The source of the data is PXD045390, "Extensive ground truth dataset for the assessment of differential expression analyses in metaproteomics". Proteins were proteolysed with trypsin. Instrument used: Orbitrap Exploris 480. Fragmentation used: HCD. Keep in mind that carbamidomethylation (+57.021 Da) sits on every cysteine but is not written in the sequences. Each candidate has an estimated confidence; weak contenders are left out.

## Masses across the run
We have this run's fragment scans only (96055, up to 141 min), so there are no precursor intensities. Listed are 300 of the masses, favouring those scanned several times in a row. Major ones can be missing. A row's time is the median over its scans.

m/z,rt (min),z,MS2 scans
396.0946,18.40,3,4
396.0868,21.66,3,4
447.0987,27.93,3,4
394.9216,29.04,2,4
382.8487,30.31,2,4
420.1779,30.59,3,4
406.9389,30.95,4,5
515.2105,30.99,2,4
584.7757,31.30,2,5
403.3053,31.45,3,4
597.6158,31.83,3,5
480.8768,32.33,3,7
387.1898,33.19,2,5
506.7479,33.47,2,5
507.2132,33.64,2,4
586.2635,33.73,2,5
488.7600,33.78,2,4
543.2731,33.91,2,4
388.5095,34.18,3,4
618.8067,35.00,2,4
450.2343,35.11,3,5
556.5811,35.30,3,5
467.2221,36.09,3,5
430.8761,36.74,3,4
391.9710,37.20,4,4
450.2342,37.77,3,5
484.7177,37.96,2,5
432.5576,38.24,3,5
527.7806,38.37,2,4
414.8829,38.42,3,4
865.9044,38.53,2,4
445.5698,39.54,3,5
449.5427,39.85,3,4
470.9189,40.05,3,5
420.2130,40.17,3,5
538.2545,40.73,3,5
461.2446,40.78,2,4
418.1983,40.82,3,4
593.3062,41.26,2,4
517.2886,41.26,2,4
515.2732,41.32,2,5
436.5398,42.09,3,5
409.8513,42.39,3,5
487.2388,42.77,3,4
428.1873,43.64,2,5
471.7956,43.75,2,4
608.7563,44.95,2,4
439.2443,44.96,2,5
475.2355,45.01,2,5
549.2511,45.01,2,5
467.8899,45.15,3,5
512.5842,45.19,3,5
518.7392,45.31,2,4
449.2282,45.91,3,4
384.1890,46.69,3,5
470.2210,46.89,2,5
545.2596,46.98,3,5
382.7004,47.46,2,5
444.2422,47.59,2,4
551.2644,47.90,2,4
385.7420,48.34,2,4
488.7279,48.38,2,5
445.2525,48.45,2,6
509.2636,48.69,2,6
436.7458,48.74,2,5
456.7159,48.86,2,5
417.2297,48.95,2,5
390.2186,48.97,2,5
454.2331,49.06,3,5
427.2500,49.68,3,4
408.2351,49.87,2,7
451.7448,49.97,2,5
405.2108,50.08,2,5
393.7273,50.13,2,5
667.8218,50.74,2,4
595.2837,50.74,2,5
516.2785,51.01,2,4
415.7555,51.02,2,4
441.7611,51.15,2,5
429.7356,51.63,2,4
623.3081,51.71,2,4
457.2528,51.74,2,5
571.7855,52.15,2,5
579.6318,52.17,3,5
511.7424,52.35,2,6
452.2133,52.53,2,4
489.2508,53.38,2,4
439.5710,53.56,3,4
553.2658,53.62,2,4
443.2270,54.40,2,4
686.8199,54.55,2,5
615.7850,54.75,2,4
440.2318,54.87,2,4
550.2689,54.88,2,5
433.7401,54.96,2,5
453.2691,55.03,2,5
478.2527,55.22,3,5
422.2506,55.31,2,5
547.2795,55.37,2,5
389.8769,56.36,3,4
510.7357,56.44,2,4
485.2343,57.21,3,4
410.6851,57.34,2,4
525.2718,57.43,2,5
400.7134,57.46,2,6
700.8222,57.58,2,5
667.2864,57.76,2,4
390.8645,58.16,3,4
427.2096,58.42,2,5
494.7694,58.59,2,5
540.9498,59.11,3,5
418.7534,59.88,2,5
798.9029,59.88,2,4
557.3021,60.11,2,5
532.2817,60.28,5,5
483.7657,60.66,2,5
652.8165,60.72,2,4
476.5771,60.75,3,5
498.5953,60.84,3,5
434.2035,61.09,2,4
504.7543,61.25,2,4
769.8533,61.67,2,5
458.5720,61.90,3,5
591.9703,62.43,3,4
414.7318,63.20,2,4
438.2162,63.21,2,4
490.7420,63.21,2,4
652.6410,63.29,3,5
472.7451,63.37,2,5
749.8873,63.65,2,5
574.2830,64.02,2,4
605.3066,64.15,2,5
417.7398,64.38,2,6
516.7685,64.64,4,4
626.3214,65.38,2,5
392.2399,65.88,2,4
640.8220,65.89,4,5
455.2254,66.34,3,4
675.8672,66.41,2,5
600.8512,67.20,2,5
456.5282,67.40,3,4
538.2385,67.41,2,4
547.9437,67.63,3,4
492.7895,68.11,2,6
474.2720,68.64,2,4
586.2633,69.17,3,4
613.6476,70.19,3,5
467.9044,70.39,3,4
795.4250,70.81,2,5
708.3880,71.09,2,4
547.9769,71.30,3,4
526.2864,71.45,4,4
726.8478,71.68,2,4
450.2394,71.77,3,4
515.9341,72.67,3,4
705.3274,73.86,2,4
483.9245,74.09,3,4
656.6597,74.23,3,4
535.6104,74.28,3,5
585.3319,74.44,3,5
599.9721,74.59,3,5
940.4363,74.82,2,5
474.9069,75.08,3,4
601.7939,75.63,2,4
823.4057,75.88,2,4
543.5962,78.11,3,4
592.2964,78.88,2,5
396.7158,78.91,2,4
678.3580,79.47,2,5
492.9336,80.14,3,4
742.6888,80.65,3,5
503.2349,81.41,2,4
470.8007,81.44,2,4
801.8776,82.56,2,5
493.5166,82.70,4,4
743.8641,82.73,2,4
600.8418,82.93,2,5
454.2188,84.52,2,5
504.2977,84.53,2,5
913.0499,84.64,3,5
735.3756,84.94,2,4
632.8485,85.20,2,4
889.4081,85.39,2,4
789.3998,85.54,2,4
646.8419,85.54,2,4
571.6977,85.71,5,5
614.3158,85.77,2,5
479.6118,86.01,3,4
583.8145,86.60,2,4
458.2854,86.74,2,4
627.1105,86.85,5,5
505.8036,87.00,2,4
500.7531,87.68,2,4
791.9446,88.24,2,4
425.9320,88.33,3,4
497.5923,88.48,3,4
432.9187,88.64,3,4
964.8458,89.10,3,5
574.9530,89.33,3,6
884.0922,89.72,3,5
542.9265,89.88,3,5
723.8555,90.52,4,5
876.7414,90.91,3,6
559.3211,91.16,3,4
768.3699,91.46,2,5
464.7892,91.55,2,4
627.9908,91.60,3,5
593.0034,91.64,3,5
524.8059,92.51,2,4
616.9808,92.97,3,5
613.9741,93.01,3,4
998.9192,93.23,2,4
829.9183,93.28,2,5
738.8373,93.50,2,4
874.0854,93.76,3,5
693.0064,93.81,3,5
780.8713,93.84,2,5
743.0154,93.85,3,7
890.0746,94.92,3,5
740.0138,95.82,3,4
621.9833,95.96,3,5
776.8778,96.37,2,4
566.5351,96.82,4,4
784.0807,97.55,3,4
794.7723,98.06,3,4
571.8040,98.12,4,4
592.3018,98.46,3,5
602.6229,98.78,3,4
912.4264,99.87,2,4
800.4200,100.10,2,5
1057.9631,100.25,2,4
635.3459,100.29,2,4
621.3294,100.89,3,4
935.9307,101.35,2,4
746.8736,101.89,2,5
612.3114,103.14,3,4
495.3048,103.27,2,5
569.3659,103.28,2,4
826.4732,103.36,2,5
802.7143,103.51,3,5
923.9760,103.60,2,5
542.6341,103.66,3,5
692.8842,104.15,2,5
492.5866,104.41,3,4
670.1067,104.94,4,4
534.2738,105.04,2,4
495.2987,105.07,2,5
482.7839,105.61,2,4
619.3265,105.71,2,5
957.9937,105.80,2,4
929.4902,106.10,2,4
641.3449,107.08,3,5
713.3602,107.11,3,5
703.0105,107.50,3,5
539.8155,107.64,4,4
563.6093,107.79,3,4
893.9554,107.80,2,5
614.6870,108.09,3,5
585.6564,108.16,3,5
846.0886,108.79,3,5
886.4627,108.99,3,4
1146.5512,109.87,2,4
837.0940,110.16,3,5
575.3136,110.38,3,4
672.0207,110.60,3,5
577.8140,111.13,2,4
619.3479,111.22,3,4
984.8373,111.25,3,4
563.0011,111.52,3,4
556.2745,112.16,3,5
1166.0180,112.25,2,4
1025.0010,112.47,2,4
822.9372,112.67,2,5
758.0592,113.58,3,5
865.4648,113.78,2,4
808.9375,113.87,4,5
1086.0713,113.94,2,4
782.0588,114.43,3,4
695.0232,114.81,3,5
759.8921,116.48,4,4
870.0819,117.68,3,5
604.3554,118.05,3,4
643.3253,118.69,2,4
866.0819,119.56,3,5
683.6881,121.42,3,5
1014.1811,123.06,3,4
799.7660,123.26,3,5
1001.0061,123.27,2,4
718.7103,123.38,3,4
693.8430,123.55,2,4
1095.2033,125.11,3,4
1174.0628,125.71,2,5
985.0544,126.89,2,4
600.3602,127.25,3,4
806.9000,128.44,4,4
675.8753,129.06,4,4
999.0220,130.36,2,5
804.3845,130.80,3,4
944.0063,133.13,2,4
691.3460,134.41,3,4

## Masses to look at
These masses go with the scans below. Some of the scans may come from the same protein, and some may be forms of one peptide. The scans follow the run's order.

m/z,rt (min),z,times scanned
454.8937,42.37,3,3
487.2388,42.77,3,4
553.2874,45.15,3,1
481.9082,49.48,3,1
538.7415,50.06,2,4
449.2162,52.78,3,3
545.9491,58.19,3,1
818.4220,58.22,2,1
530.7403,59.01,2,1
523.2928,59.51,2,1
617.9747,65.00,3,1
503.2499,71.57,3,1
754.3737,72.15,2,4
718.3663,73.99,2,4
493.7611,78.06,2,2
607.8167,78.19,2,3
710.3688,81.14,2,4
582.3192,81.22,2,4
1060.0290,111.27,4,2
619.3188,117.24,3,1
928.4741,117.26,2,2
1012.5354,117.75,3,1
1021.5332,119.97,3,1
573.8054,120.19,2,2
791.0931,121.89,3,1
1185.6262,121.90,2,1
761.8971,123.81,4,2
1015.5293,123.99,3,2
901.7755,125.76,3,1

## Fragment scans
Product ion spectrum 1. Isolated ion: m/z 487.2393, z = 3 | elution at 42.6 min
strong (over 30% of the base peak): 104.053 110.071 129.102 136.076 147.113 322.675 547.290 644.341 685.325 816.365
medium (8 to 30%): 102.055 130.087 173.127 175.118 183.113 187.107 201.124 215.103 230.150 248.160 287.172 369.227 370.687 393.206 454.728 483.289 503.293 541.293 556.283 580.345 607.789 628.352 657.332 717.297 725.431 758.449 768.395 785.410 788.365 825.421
Peptide call: VQRGDEMPPGVM[Oxidation]K (prob. 90%)
Peaks accounted for:
102.055: E immonium
104.053: M immonium
129.102: y1-18
130.087: y1-17
147.113: y1
230.150: y2-64
322.675: y6^2+
483.289: y5-64
547.290: y5
556.283: b5
580.345: y6-64
607.789: y11-18^2+
644.341: y6
657.332: a6
685.325: b6
788.365: a7
816.365: b7

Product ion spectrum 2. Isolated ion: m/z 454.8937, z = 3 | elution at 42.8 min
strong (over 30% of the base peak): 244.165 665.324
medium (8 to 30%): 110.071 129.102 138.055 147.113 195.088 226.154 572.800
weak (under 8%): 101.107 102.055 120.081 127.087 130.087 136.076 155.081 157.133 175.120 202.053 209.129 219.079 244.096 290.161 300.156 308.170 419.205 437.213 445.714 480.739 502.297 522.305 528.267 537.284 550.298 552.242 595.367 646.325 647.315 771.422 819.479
Peptide call: AM[Oxidation]AIEREEIER (prob. 90%)
Peaks accounted for:
102.055: E immonium
155.081: b2-64
175.120: y1
209.129: y3^2+
219.079: b2
480.739: y7^2+
537.284: y8^2+
572.800: y9^2+
646.325: y10^2+
Further peaks fit a co-eluting peptide: HGLEIDPK (2+, m/z 454.75): y1 147.113, b2 195.088, y2 244.165, b3 308.170, b4 437.213, b5 550.298, b6 665.324, y7 771.422

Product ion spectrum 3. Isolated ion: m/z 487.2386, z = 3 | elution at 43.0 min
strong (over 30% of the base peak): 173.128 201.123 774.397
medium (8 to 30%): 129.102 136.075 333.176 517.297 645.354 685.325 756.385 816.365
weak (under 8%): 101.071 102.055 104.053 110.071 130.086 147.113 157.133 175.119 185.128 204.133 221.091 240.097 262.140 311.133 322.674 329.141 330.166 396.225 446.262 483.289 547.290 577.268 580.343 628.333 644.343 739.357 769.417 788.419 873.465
The same precursor as scan 1 and at about the same time. Shared peaks include that scan's b6, b7, y1, y5, y6 and y6^2+.
Peptide call: VQRGDEMPPGVM[Oxidation]K (prob. 90%)
Peaks accounted for:
101.071: Q immonium
102.055: E immonium
104.053: M immonium
129.102: y1-18
130.086: y1-17
147.113: y1
322.674: y6^2+
483.289: y5-64
547.290: y5
580.343: y6-64
644.343: y6
685.325: b6
816.365: b7
Further peaks fit a co-eluting peptide: TVEQAIADK (2+, m/z 487.76): b2 201.123, y2 262.140, b3 330.166, y3 333.176, y4 446.262, y5 517.297, y6 645.354, y7 774.397, y8 873.465

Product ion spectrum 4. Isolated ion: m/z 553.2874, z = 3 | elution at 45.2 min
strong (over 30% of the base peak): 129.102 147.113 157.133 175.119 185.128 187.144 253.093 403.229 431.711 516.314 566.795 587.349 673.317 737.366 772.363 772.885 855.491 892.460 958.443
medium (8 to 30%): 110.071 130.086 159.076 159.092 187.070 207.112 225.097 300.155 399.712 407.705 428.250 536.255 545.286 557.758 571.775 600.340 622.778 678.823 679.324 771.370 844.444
Peptide call: LAKDRDDEQAILDR (prob. 99%)
Peaks accounted for:
157.133: a2
175.119: y1
185.128: b2
403.229: y3
407.705: b7^2+
428.250: b4
516.314: y4
536.255: b9^2+
571.775: b10^2+
587.349: y5
673.317: y11^2+
737.366: y12^2+
772.885: y13^2+
844.444: y7

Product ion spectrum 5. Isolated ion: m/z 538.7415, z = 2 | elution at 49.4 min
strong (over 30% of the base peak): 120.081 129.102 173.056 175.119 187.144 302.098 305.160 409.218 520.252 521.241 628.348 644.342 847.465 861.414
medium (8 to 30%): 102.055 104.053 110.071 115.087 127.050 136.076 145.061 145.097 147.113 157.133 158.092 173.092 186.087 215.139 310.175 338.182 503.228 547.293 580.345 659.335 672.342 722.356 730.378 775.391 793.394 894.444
Relative to scan 3, the neutral mass is about 383.23 Da lighter. The peaks in common include that scan's y1, y5 and y6. Moved by the same mass: that scan's b6 to 302.098 (b3 here).
Peptide call: GDEMPPGVM[Oxidation]K (prob. 98%)
Peaks accounted for:
102.055: E immonium
104.053: M immonium
129.102: y1-18
145.061: a2
147.113: y1
173.056: b2
302.098: b3
547.293: y5
580.345: y6-64
644.342: y6
775.391: y7

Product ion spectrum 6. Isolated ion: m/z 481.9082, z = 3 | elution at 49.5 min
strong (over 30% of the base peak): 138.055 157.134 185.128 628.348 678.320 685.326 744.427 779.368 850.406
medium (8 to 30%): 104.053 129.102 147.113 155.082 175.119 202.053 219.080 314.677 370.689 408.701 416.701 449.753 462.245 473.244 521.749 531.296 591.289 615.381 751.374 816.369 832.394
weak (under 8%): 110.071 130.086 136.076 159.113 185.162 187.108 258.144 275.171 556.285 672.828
Relative to scan 3, this peptide measures about 15.99 Da lighter. The peaks in common include scan 3's b6, b7 and y1. Shifted by that mass, divided by the ion's charge: scan 3's y5 to 531.296, y6 to 628.348, y6^2+ to 314.677.
Peptide call: VQRGDEMPPGVMK (prob. 99%)
Peaks accounted for:
104.053: M immonium
129.102: y1-18
130.086: y1-17
147.113: y1
314.677: y6^2+
531.296: y5
556.285: b5
628.348: y6
672.828: y12^2+
685.326: b6
816.369: b7
Further peaks fit a co-eluting peptide: IATSETWR (2+, m/z 482.25): y1 175.119, b2 185.128, y3 462.245, y4 591.289, y5 678.320, y6 779.368, y7 850.406

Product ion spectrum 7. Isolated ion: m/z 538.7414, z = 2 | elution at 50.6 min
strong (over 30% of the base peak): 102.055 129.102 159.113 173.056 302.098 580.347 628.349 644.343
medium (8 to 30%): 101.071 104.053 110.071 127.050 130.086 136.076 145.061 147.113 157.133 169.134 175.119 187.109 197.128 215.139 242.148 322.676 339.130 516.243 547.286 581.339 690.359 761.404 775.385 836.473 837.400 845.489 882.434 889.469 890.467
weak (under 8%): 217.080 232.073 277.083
The same precursor as scan 5. Shared peaks include that scan's b2, b3, y1, y5, y6 and y7.
Peptide call: GDEMPPGVM[Oxidation]K (prob. 99%)
Peaks accounted for:
102.055: E immonium
104.053: M immonium
129.102: y1-18
130.086: y1-17
145.061: a2
147.113: y1
173.056: b2
302.098: b3
322.676: y6^2+
547.286: y5
580.347: y6-64
644.343: y6
775.385: y7

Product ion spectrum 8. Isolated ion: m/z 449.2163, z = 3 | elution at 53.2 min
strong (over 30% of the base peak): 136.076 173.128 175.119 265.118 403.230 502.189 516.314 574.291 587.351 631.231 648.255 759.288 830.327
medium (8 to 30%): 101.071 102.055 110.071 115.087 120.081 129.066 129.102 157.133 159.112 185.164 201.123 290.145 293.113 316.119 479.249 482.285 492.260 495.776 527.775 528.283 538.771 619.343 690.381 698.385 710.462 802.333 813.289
Against scan 4, this peptide measures about 312.21 Da lighter. The peaks in common include scan 4's y1, y3, y4 and y5.
Peptide call: DRDDEQAILDR (prob. 99%)
Peaks accounted for:
101.071: Q immonium
102.055: E immonium
175.119: y1
290.145: y2
316.119: b5^2+
403.230: y3
502.189: b4
516.314: y4
587.351: y5
631.231: b5
698.385: y6-17
759.288: b6
802.333: a7
830.327: b7

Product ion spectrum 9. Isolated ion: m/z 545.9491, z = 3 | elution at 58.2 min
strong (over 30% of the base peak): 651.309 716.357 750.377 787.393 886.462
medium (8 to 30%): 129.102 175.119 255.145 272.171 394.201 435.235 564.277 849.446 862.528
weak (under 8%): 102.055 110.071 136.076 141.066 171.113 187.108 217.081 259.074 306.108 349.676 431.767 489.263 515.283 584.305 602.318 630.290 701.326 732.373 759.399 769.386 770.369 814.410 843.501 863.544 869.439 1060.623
Peptide call: KGSELSNAVVSEYPR (prob. 99%)
Peaks accounted for:
102.055: E immonium
136.076: Y immonium
171.113: internal AV
175.119: y1
187.108: internal VS
217.081: internal SE
255.145: b3-18
272.171: y2
349.676: b7-18^2+
394.201: b8^2+
435.235: y3
515.283: b5
564.277: y4
584.305: b6-18
602.318: b6
651.309: y5
716.357: b7
732.373: y6-18
750.377: y6
759.399: a8
769.386: b8-18
770.369: b8-17
787.393: b8
849.446: y7
869.439: b9-17
886.462: b9

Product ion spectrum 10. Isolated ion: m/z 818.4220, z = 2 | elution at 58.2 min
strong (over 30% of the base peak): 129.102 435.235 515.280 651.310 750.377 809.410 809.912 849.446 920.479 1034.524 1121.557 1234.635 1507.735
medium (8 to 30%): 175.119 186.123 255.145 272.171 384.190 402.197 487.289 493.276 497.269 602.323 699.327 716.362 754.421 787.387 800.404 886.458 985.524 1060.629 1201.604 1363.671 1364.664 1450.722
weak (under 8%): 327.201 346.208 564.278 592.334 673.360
The same neutral mass as scan 9, at another charge and at about the same time. Recurring here: scan 9's b9, y1, y2, y3, y4, y5, y6 and y7.
Peptide call: KGSELSNAVVSEYPR (prob. 99%)
Peaks accounted for:
175.119: y1
186.123: b2
255.145: b3-18
272.171: y2
384.190: b4-18
402.197: b4
435.235: y3
487.289: a5
497.269: b5-18
515.280: b5
564.278: y4
651.310: y5
699.327: b7-17
716.362: b7
750.377: y6
787.387: b8
809.410: precursor-18^2+
809.912: precursor-17^2+
849.446: y7
886.458: b9
920.479: y8
985.524: b10
1034.524: y9
1121.557: y10
1201.604: b12
1234.635: y11
1363.671: y12
1364.664: b13
1450.722: y13
1507.735: y14

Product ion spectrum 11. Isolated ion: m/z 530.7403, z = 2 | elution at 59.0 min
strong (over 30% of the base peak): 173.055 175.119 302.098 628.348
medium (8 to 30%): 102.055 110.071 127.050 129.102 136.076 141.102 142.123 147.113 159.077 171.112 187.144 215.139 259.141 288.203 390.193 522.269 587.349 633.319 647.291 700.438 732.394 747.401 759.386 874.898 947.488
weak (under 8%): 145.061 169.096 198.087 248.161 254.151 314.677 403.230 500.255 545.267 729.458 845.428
Against scan 7, this peptide measures about 16.00 Da lighter. The peaks in common include that scan's b2, b3 and y1. Moved by the same mass, divided by the ion's charge: scan 7's y6 to 628.348, y6^2+ to 314.677, y7 to 759.386.
Peptide call: GDEMPPGVMK (prob. 90%)
Peaks accounted for:
102.055: E immonium
129.102: y1-18
145.061: a2
147.113: y1
173.055: b2
254.151: internal PGV
302.098: b3
314.677: y6^2+
628.348: y6
759.386: y7

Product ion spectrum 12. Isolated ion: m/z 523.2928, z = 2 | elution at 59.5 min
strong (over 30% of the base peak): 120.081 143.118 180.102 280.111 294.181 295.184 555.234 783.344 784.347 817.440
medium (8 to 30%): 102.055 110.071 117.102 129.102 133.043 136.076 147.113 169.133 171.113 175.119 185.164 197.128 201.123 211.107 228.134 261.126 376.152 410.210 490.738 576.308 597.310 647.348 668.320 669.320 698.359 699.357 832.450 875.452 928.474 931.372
Peptide call: no reliable match

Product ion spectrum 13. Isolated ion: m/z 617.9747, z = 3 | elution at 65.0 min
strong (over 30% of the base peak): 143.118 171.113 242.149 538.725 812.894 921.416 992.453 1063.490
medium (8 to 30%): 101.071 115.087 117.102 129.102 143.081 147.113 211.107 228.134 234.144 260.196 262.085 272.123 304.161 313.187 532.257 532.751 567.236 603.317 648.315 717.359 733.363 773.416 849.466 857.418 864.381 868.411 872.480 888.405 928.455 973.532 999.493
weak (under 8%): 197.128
Peptide call: VQSELEALRGQYDESK (prob. 90%)
Peaks accounted for:
101.071: Q immonium
129.102: y1-18
147.113: y1
211.107: b2-17
228.134: b2
234.144: y2
648.315: y11^2+
812.894: y14^2+
868.411: y15-17^2+
Further peaks fit a co-eluting peptide: AVAAGM[Oxidation]NPMDLK (2+, m/z 617.30): b2 171.113, b3 242.149, y2 260.196, b4 313.187, y5 603.317, y6 717.359, y8 921.416, y9 992.453, y10 1063.490

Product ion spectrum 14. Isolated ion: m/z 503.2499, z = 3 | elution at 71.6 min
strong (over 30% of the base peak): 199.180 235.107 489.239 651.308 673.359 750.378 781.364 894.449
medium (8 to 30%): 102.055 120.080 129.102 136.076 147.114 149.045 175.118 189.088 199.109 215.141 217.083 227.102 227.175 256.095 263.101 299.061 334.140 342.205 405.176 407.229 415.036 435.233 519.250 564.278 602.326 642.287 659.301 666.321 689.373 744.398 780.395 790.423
Compared with scan 9, this peptide measures about 128.10 Da lighter. Shared peaks include that scan's y1, y3, y4, y5 and y6. Shifted by that mass: that scan's b8 to 659.301 (b7 here).
Peptide call: GSELSNAVVSEYPR (prob. 90%)
Peaks accounted for:
102.055: E immonium
136.076: Y immonium
175.118: y1
256.095: b3-18
435.233: y3
564.278: y4
651.308: y5
659.301: b7
750.378: y6
Further peaks fit a co-eluting peptide: DFAALGEAGR (2+, m/z 503.75): b2 263.101, b3 334.140, b4 405.176, y5 489.239, y6 602.326, y7 673.359, y8 744.398

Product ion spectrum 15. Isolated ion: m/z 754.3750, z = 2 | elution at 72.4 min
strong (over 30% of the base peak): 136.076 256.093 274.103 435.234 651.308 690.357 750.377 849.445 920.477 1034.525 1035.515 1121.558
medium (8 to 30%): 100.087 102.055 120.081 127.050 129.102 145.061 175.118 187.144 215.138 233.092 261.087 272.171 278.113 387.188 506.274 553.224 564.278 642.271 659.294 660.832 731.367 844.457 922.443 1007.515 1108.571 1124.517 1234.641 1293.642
The same neutral mass as scan 14, in a different charge state. Recurring here: scan 14's b7, y1, y3, y4, y5 and y6.
Peptide call: GSELSNAVVSEYPR (prob. 99%)
Peaks accounted for:
102.055: E immonium
127.050: b2-18
136.076: Y immonium
145.061: b2
175.118: y1
256.093: b3-18
272.171: y2
274.103: b3
387.188: b4
435.234: y3
564.278: y4
642.271: b7-17
651.308: y5
659.294: b7
750.377: y6
849.445: y7
920.477: y8
1034.525: y9
1121.558: y10
1234.641: y11

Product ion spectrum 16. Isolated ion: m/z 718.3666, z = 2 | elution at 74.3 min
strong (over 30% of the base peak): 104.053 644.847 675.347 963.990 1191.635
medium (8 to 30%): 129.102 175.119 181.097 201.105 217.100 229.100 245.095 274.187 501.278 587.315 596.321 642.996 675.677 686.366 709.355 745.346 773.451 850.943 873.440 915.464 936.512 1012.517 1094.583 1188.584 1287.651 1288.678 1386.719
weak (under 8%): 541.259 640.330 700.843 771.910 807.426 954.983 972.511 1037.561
Peptide call: M[Oxidation]PPGTYGTIVEVR (prob. 99%)
Peaks accounted for:
104.053: M immonium
175.119: y1
181.097: b2-64
217.100: a2
245.095: b2
274.187: y2
587.315: y11-18^2+
596.321: y11^2+
644.847: y12^2+
686.366: precursor-64^2+
709.355: precursor-18^2+
773.451: y7
936.512: y8
1037.561: y9
1094.583: y10
1191.635: y11
1288.678: y12
Further peaks fit a co-eluting peptide: MPPESAGVVVSEVKEDSPAAR (3+, m/z 719.03): b2 229.100, y5 501.278, y7 745.346, y8 873.440, y9 972.511, y11 1188.584, y12 1287.651, y13 1386.719

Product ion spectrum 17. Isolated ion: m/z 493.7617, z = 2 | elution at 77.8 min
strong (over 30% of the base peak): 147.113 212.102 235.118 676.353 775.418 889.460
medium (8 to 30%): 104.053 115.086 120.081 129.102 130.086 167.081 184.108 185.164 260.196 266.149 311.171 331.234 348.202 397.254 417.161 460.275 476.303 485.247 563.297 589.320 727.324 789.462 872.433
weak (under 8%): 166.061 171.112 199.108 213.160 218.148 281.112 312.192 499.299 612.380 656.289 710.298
Peptide call: PNVSEEALK (prob. 99%)
Peaks accounted for:
129.102: y1-18
130.086: y1-17
147.113: y1
184.108: a2
212.102: b2
260.196: y2
311.171: b3
331.234: y3
417.161: internal SEEA
460.275: y4
485.247: precursor-17^2+
589.320: y5
656.289: b6
676.353: y6
710.298: b7-17
727.324: b7
775.418: y7
872.433: y8-17
889.460: y8

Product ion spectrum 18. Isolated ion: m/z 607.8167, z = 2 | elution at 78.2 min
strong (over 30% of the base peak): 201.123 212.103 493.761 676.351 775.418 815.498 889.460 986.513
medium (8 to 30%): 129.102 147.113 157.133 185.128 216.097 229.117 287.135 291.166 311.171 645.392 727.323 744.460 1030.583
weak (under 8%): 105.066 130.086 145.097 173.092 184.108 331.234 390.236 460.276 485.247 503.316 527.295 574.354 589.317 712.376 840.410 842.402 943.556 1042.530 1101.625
Against scan 17, this peptide measures about 228.11 Da heavier. Shared peaks include that scan's y1, y3, y4, y5, y6, y7 and y8.
Peptide call: DIPNVSEEALK (prob. 99%)
Peaks accounted for:
129.102: y1-18
130.086: y1-17
147.113: y1
184.108: internal PN-28
201.123: a2
212.103: internal PN
229.117: b2
311.171: internal PNV
331.234: y3
460.276: y4
485.247: y9-17^2+
493.761: y9^2+
589.317: y5
676.351: y6
775.418: y7
889.460: y8
986.513: y9
Further peaks fit a co-eluting peptide: LASQAVAALVGSK (2+, m/z 607.86): b2 185.128, y3 291.166, y4 390.236, y5 503.316, y6 574.354, y7 645.392, y8 744.460, y9 815.498, y10 943.556, y11 1030.583, y12 1101.625

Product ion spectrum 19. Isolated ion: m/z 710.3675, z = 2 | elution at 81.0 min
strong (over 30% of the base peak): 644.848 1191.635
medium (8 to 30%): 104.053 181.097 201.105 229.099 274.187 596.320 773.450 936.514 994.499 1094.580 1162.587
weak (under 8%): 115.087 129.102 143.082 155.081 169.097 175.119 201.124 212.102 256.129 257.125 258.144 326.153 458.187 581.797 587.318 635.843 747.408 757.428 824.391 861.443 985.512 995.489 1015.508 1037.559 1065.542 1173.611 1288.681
Against scan 16, the neutral mass is about 16.00 Da lighter. Shared peaks include scan 16's y7, y8, y9, y10, y11, y11^2+, y12 and y12^2+. Shifted by that mass: that scan's b2 to 229.099.
Peptide call: MPPGTYGTIVEVR (prob. 99%)
Peaks accounted for:
104.053: M immonium
155.081: internal PG
175.119: y1
201.105: a2
229.099: b2
256.129: internal PGT
274.187: y2
326.153: b3
587.318: y11-18^2+
596.320: y11^2+
635.843: y12-18^2+
644.848: y12^2+
773.450: y7
936.514: y8
1037.559: y9
1094.580: y10
1191.635: y11
1288.681: y12

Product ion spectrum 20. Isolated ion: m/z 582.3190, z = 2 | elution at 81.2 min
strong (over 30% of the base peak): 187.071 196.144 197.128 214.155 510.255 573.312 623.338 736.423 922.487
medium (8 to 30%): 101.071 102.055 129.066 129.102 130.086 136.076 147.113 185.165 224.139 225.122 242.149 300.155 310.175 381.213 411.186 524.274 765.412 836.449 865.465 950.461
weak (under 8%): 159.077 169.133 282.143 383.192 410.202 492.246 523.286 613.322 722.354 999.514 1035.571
Peptide call: QIGELIEAYK (prob. 99%)
Peaks accounted for:
101.071: a1
102.055: E immonium
129.102: y1-18
130.086: y1-17
136.076: Y immonium
147.113: y1
159.077: internal GE-28
187.071: internal GE
214.155: a2
224.139: b2-18
225.122: b2-17
242.149: b2
282.143: b3-17
300.155: internal IGE
310.175: y2
381.213: y3
410.202: b4-18
411.186: b4-17
492.246: y4-18
510.255: y4
523.286: b5-18
524.274: b5-17
573.312: precursor-18^2+
623.338: y5
736.423: y6
765.412: b7-18
836.449: b8-18
865.465: y7
922.487: y8
999.514: b9-18
1035.571: y9

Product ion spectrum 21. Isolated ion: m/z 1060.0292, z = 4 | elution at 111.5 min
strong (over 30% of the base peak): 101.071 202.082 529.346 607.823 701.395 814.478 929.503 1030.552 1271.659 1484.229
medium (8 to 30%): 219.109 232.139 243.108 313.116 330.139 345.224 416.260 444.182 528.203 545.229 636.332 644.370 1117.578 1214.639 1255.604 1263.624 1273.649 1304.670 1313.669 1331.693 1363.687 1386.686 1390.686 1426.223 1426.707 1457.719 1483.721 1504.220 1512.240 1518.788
Peptide call: SNQNTCVNQRPLVTVGDEVNRGDILADGPSTDLGDLALGR (prob. 99%)
Peaks accounted for:
101.071: Q immonium
202.082: b2
232.139: y2
243.108: internal NQ
313.116: b3-17
330.139: b3
345.224: y3
416.260: y4
444.182: b4
528.203: b5-17
529.346: y5
545.229: b5
607.823: y12^2+
636.332: y13^2+
644.370: y6
701.395: y7
814.478: y8
929.503: y9
1030.552: y10
1117.578: y11
1214.639: y12
1263.624: y25^2+
1271.659: y13
1363.687: y27^2+
1386.686: y14
1390.686: b25^2+
1426.223: b26^2+
1457.719: y15
1483.721: b27^2+
1484.229: b27^2+ iso1
1512.240: b28^2+

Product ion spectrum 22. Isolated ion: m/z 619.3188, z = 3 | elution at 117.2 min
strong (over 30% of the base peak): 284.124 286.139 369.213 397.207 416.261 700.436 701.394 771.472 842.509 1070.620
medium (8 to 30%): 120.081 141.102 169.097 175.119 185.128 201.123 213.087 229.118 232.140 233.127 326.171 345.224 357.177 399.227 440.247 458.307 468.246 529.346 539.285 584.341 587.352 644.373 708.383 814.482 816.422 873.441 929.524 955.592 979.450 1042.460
Against scan 21, the neutral mass is about 2381.15 Da lighter. Recurring here: scan 21's y2, y3, y4, y5, y6, y7 and y8.
Peptide call: GDILADGPSTDLGDLALGR (prob. 99%)
Peaks accounted for:
175.119: y1
232.140: y2
286.139: b3
345.224: y3
357.177: internal LADG
399.227: b4
416.261: y4
529.346: y5
644.373: y6
701.394: y7
814.482: y8
1042.460: b11
Further peaks fit a co-eluting peptide: APDIAALEALVR (2+, m/z 619.86): b2 169.097, b3 284.124, b4 397.207, y4 458.307, b5 468.246, b6 539.285, y5 587.352, y6 700.436, y7 771.472, y8 842.509, y9 955.592, y10 1070.620

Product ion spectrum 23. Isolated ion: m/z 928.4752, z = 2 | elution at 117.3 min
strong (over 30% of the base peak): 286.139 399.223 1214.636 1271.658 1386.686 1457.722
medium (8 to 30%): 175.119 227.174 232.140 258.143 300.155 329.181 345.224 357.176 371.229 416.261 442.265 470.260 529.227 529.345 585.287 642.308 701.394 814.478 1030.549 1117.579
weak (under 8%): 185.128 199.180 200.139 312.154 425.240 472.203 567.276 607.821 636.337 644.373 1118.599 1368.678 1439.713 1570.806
Same neutral mass as scan 22, at another charge and at about the same time. Shared peaks include that scan's y1, y2, y3, y4, y5, y6, y7 and y8.
Peptide call: GDILADGPSTDLGDLALGR (prob. 99%)
Peaks accounted for:
175.119: y1
185.128: internal LA
199.180: internal IL-28
227.174: internal IL
232.140: y2
258.143: a3
286.139: b3
300.155: internal LAD
345.224: y3
357.176: internal LADG
371.229: a4
399.223: b4
416.261: y4
442.265: a5
470.260: b5
529.345: y5
567.276: b6-18
585.287: b6
607.821: y12^2+
636.337: y13^2+
642.308: b7
644.373: y6
701.394: y7
814.478: y8
1030.549: y10
1117.579: y11
1214.636: y12
1271.658: y13
1368.678: y14-18
1386.686: y14
1439.713: y15-18
1457.722: y15
1570.806: y16

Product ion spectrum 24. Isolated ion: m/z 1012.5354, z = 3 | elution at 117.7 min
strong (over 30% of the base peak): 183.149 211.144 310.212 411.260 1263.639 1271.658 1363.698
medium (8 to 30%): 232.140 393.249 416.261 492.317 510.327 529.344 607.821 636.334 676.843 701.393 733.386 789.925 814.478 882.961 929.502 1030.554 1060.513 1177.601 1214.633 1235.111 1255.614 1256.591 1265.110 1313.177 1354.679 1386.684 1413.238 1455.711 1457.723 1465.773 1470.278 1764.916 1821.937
Relative to scan 23, this peptide measures about 1179.65 Da heavier. The peaks in common include that scan's y8, y10, y12, y12^2+, y13, y13^2+, y14 and y15. Moved by the same mass: scan 23's b3 to 1465.773 (b14 here), b6 to 1764.916 (b17 here), b7 to 1821.937 (b18 here).
Peptide call: PLVTVGDEVNRGDILADGPSTDLGDLALGR (prob. 90%)
Peaks accounted for:
183.149: a2
211.144: b2
232.140: y2
310.212: b3
393.249: b4-18
411.260: b4
416.261: y4
492.317: b5-18
510.327: b5
529.344: y5
607.821: y12^2+
636.334: y13^2+
676.843: b13^2+
701.393: y7
733.386: b14^2+
789.925: b15^2+
814.478: y8
882.961: b17^2+
929.502: y9
1030.554: y10
1177.601: y23^2+
1214.633: y12
1235.111: y24^2+
1263.639: y25^2+
1271.658: y13
1354.679: y27-18^2+
1363.698: y27^2+
1386.684: y14
1457.723: y15
1465.773: b14
1764.916: b17
1821.937: b18

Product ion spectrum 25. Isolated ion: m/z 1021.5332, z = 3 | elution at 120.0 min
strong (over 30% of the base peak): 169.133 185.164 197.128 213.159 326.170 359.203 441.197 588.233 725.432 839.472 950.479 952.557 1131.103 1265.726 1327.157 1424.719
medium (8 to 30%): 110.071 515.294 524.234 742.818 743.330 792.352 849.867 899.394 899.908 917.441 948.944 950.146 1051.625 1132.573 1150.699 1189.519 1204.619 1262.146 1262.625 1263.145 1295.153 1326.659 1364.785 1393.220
Peptide call: IVPVEDM[Oxidation]PFLEDGTHVDVVLNPLGVPSR at M+2 (prob. 99%)
Peaks accounted for:
110.071: H immonium
169.133: internal VP-28
185.164: a2
197.128: internal VP
213.159: b2
326.170: internal PVE
359.203: y3
441.197: internal PVED
515.294: y5
588.233: internal PVEDM[Oxidation]
725.432: y7
839.472: y8
950.146: y26^3+
950.479: y26^3+ iso1
952.557: y9
1051.625: y10
1131.103: y21^2+
1150.699: y11
1204.619: y22^2+
1262.146: y23^2+
1265.726: y12
1326.659: y24^2+
1327.157: y24^2+ iso1
1364.785: y13
1424.719: y26^2+

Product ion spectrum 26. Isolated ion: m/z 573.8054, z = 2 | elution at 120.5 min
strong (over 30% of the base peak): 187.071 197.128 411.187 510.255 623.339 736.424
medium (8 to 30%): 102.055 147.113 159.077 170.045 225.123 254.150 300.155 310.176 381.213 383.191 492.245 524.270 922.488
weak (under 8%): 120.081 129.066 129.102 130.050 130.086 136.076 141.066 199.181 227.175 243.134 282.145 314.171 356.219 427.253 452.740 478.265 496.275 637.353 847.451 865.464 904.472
Relative to scan 20, this peptide measures about 17.03 Da lighter. Recurring here: that scan's y1, y2, y3, y4, y5, y6, y7 and y8. Shifted by that mass: scan 20's b2 to 225.123.
Peptide call: [Gln->pyro-Glu]-QIGELIEAYK (prob. 99%)
Peaks accounted for:
102.055: E immonium
129.102: y1-18
130.086: y1-17
136.076: Y immonium
147.113: y1
159.077: internal GE-28
187.071: internal GE
197.128: a2
199.181: internal LI-28
225.123: b2
227.175: internal LI
243.134: internal EL
254.150: a3
282.145: b3
300.155: internal IGE
310.176: y2
314.171: internal IEA
356.219: internal ELI
381.213: y3
383.191: a4
411.187: b4
427.253: internal LIEA
452.740: y8-18^2+
492.245: y4-18
496.275: a5
510.255: y4
524.270: b5
623.339: y5
637.353: b6
736.424: y6
847.451: y7-18
865.464: y7
904.472: y8-18
922.488: y8

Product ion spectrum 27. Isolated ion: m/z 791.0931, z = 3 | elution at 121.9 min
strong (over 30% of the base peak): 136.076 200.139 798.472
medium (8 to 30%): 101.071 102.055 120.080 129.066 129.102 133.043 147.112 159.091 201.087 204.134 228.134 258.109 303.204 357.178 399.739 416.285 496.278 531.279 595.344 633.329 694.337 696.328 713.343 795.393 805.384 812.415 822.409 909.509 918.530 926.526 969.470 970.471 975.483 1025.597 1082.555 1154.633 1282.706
Peptide call: NLDEAGIVYIGAEVQPGDILVGK at M+1 (prob. 99%)
Peaks accounted for:
101.071: Q immonium
102.055: E immonium
129.066: internal AG
129.102: y1-18
136.076: Y immonium
147.112: y1
200.139: a2
201.087: internal EA
204.134: y2
228.134: b2
258.109: internal EAG
303.204: y3
357.178: internal EVQ
399.739: y8^2+
416.285: y4
496.278: internal PGDIL
595.344: internal PGDILV
713.343: b7
795.393: b8-17
798.472: y8
812.415: b8
909.509: y9-17
926.526: y9
975.483: b9
1025.597: y10
1154.633: y11
1282.706: y13

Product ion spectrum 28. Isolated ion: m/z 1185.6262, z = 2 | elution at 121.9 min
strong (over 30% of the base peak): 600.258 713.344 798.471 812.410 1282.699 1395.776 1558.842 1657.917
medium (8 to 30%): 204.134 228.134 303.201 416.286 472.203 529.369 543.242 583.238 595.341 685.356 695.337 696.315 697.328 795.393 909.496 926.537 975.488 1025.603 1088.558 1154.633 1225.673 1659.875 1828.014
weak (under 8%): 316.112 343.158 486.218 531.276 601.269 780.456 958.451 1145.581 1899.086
Peptide call: NLDEAGIVYIGAEVQPGDILVGK (prob. 99%)
Peaks accounted for:
204.134: y2
228.134: b2
303.201: y3
316.112: internal DEA
343.158: b3
416.286: y4
472.203: b4
529.369: y5
543.242: b5
583.238: b6-17
595.341: internal PGDILV
600.258: b6
695.337: b7-18
696.315: b7-17
713.344: b7
780.456: y8-18
795.393: b8-17
798.471: y8
812.410: b8
909.496: y9-17
926.537: y9
958.451: b9-17
975.488: b9
1025.603: y10
1088.558: b10
1145.581: b11
1154.633: y11
1225.673: y12
1282.699: y13
1395.776: y14
1558.842: y15
1657.917: y16
1828.014: y18

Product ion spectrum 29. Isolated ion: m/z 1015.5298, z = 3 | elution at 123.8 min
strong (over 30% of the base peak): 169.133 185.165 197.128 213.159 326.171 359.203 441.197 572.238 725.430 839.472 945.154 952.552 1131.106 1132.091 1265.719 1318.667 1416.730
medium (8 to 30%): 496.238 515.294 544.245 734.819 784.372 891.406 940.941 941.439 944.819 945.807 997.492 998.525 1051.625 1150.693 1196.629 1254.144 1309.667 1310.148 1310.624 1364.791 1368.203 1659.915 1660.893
Peptide call: IVPVEDMPFLEDGTHVDVVLNPLGVPSR (prob. 99%)
Peaks accounted for:
169.133: internal VP-28
185.165: a2
197.128: internal VP
213.159: b2
326.171: internal PVE
359.203: y3
441.197: internal PVED
515.294: y5
572.238: internal PVEDM
725.430: y7
839.472: y8
944.819: y26^3+
945.154: y26^3+ iso1
952.552: y9
997.492: b18^2+
1051.625: y10
1131.106: y21^2+
1150.693: y11
1196.629: y22^2+
1254.144: y23^2+
1265.719: y12
1309.667: y24-18^2+
1310.148: y24-17^2+
1318.667: y24^2+
1364.791: y13
1368.203: y25^2+
1416.730: y26^2+
1659.915: y16

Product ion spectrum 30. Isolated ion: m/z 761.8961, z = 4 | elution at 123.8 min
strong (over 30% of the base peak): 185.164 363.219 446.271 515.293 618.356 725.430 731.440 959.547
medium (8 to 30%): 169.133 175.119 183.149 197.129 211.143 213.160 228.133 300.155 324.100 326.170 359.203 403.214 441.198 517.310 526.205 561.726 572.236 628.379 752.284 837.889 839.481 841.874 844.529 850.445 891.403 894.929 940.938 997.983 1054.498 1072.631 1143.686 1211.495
The same neutral mass as scan 29, at another charge and at about the same time. The peaks in common include scan 29's b2, y3, y5 and y7.
Peptide call: IVPVEDMPFLEDGTHVDVVLNPLGVPSR (prob. 90%)
Peaks accounted for:
169.133: internal VP-28
175.119: y1
183.149: internal PL-28
185.164: a2
197.129: internal VP
211.143: internal PL
213.160: b2
228.133: internal LN
326.170: internal PVE
359.203: y3
363.219: y7^2+
441.198: internal PVED
515.293: y5
517.310: y10-18^2+
572.236: internal PVEDM
628.379: y6
725.430: y7
Further peaks fit a co-eluting peptide: CYVEAESETAALDLLTAGLTR (3+, m/z 761.71): b2 324.100, y4 446.271, y6 618.356, y7 731.440, y8 844.529, y9 959.547, y10 1072.631, b11 1211.495

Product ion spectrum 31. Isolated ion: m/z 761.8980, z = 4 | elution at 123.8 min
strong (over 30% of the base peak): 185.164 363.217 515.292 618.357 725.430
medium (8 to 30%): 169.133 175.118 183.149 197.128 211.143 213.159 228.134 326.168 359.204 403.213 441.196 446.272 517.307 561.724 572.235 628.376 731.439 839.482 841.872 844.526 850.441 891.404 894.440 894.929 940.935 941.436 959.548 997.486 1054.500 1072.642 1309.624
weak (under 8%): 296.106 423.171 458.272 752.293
Same neutral mass as scan 29, at another charge and at about the same time. The peaks in common include scan 29's b2, b18^2+, y3, y5, y7 and y8.
Peptide call: IVPVEDMPFLEDGTHVDVVLNPLGVPSR (prob. 90%)
Peaks accounted for:
169.133: internal VP-28
175.118: y1
183.149: internal PL-28
185.164: a2
197.128: internal VP
211.143: internal PL
213.159: b2
228.134: internal LN
326.168: internal PVE
359.204: y3
363.217: y7^2+
441.196: internal PVED
458.272: y4
515.292: y5
517.307: y10-18^2+
572.235: internal PVEDM
628.376: y6
725.430: y7
839.482: y8
997.486: b18^2+
Further peaks fit a co-eluting peptide: CYVEAESETAALDLLTAGLTR (3+, m/z 761.71): b3 423.171, y4 446.272, y6 618.357, y7 731.439, b6 752.293, y8 844.526, y9 959.548

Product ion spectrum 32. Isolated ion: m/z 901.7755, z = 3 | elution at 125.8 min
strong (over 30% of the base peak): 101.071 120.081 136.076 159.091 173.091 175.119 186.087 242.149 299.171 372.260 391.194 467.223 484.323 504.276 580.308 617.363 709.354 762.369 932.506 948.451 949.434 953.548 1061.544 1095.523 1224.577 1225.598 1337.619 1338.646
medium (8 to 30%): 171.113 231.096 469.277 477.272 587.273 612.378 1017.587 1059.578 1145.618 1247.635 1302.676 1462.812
Peptide call: NALVAFMPWNGYNYEDSILLSER at M+1 (prob. 75%); alternatively NALVAFMPWN[Deamidated]GYNYEDSILLSER (prob. 15%)
Either deamidation, or the instrument picked a heavier isotope.
Fragments explained for the leading candidate:
120.081: F immonium
136.076: Y immonium
159.091: W immonium
175.119: y1
186.087: b2
299.171: b3
391.194: y3
469.277: b5
504.276: y4
617.363: y5
932.506: y8
1061.544: y9
1338.646: y11

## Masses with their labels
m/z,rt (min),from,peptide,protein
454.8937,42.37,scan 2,AM[Oxidation]AIEREEIER,rpoB
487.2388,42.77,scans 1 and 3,VQRGDEMPPGVM[Oxidation]K,rpoB
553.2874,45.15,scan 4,LAKDRDDEQAILDR,rpoB
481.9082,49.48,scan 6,VQRGDEMPPGVMK,rpoB
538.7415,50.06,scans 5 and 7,GDEMPPGVM[Oxidation]K,rpoB
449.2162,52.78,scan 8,DRDDEQAILDR,rpoB
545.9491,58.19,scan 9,KGSELSNAVVSEYPR,rpoB
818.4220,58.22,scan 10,KGSELSNAVVSEYPR,rpoB
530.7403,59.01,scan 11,GDEMPPGVMK,rpoB
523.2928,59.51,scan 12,unknown,-
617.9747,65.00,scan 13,VQSELEALRGQYDESK,rpoB
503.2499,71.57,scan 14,GSELSNAVVSEYPR,rpoB
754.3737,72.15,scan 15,GSELSNAVVSEYPR,rpoB
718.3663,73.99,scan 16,M[Oxidation]PPGTYGTIVEVR,rpoB
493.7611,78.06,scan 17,PNVSEEALK,rpoB
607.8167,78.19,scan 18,DIPNVSEEALK,rpoB
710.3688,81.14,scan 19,MPPGTYGTIVEVR,rpoB
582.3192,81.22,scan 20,QIGELIEAYK,rpoB
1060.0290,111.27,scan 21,SNQNTCVNQRPLVTVGDEVNRGDILADGPSTDLGDLALGR,rpoB
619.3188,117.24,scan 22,GDILADGPSTDLGDLALGR,rpoB
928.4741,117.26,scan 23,GDILADGPSTDLGDLALGR,rpoB
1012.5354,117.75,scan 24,PLVTVGDEVNRGDILADGPSTDLGDLALGR,rpoB
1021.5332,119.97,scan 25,IVPVEDM[Oxidation]PFLEDGTHVDVVLNPLGVPSR at M+2,rpoB
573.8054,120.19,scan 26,[Gln->pyro-Glu]-QIGELIEAYK,rpoB
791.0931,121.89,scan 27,NLDEAGIVYIGAEVQPGDILVGK at M+1,rpoB
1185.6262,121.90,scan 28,NLDEAGIVYIGAEVQPGDILVGK,rpoB
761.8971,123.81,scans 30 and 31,IVPVEDMPFLEDGTHVDVVLNPLGVPSR,rpoB
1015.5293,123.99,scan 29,IVPVEDMPFLEDGTHVDVVLNPLGVPSR,rpoB
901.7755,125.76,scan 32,NALVAFMPWNGYNYEDSILLSER at M+1 (uncertain),rpoB

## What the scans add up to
- Scans 1, 2, 3, 4, 5, 6, 7, 8, 9, 10, 11, 13, 14, 15, 16, 17, 18, 19, 20, 21, 22, 23, 24, 25, 26, 27, 28, 29, 30, 31 and 32: 18 peptides of DNA-directed RNA polymerase subunit beta (rpoB, Q1MIE9, Rhizobium johnstonii). These scans cover residues 768-830, 862-895, 929-941, 954-978, 1002-1016, 1029-1044, 1058-1070, 1101-1128 and 1149-1158 of its 1379 residues.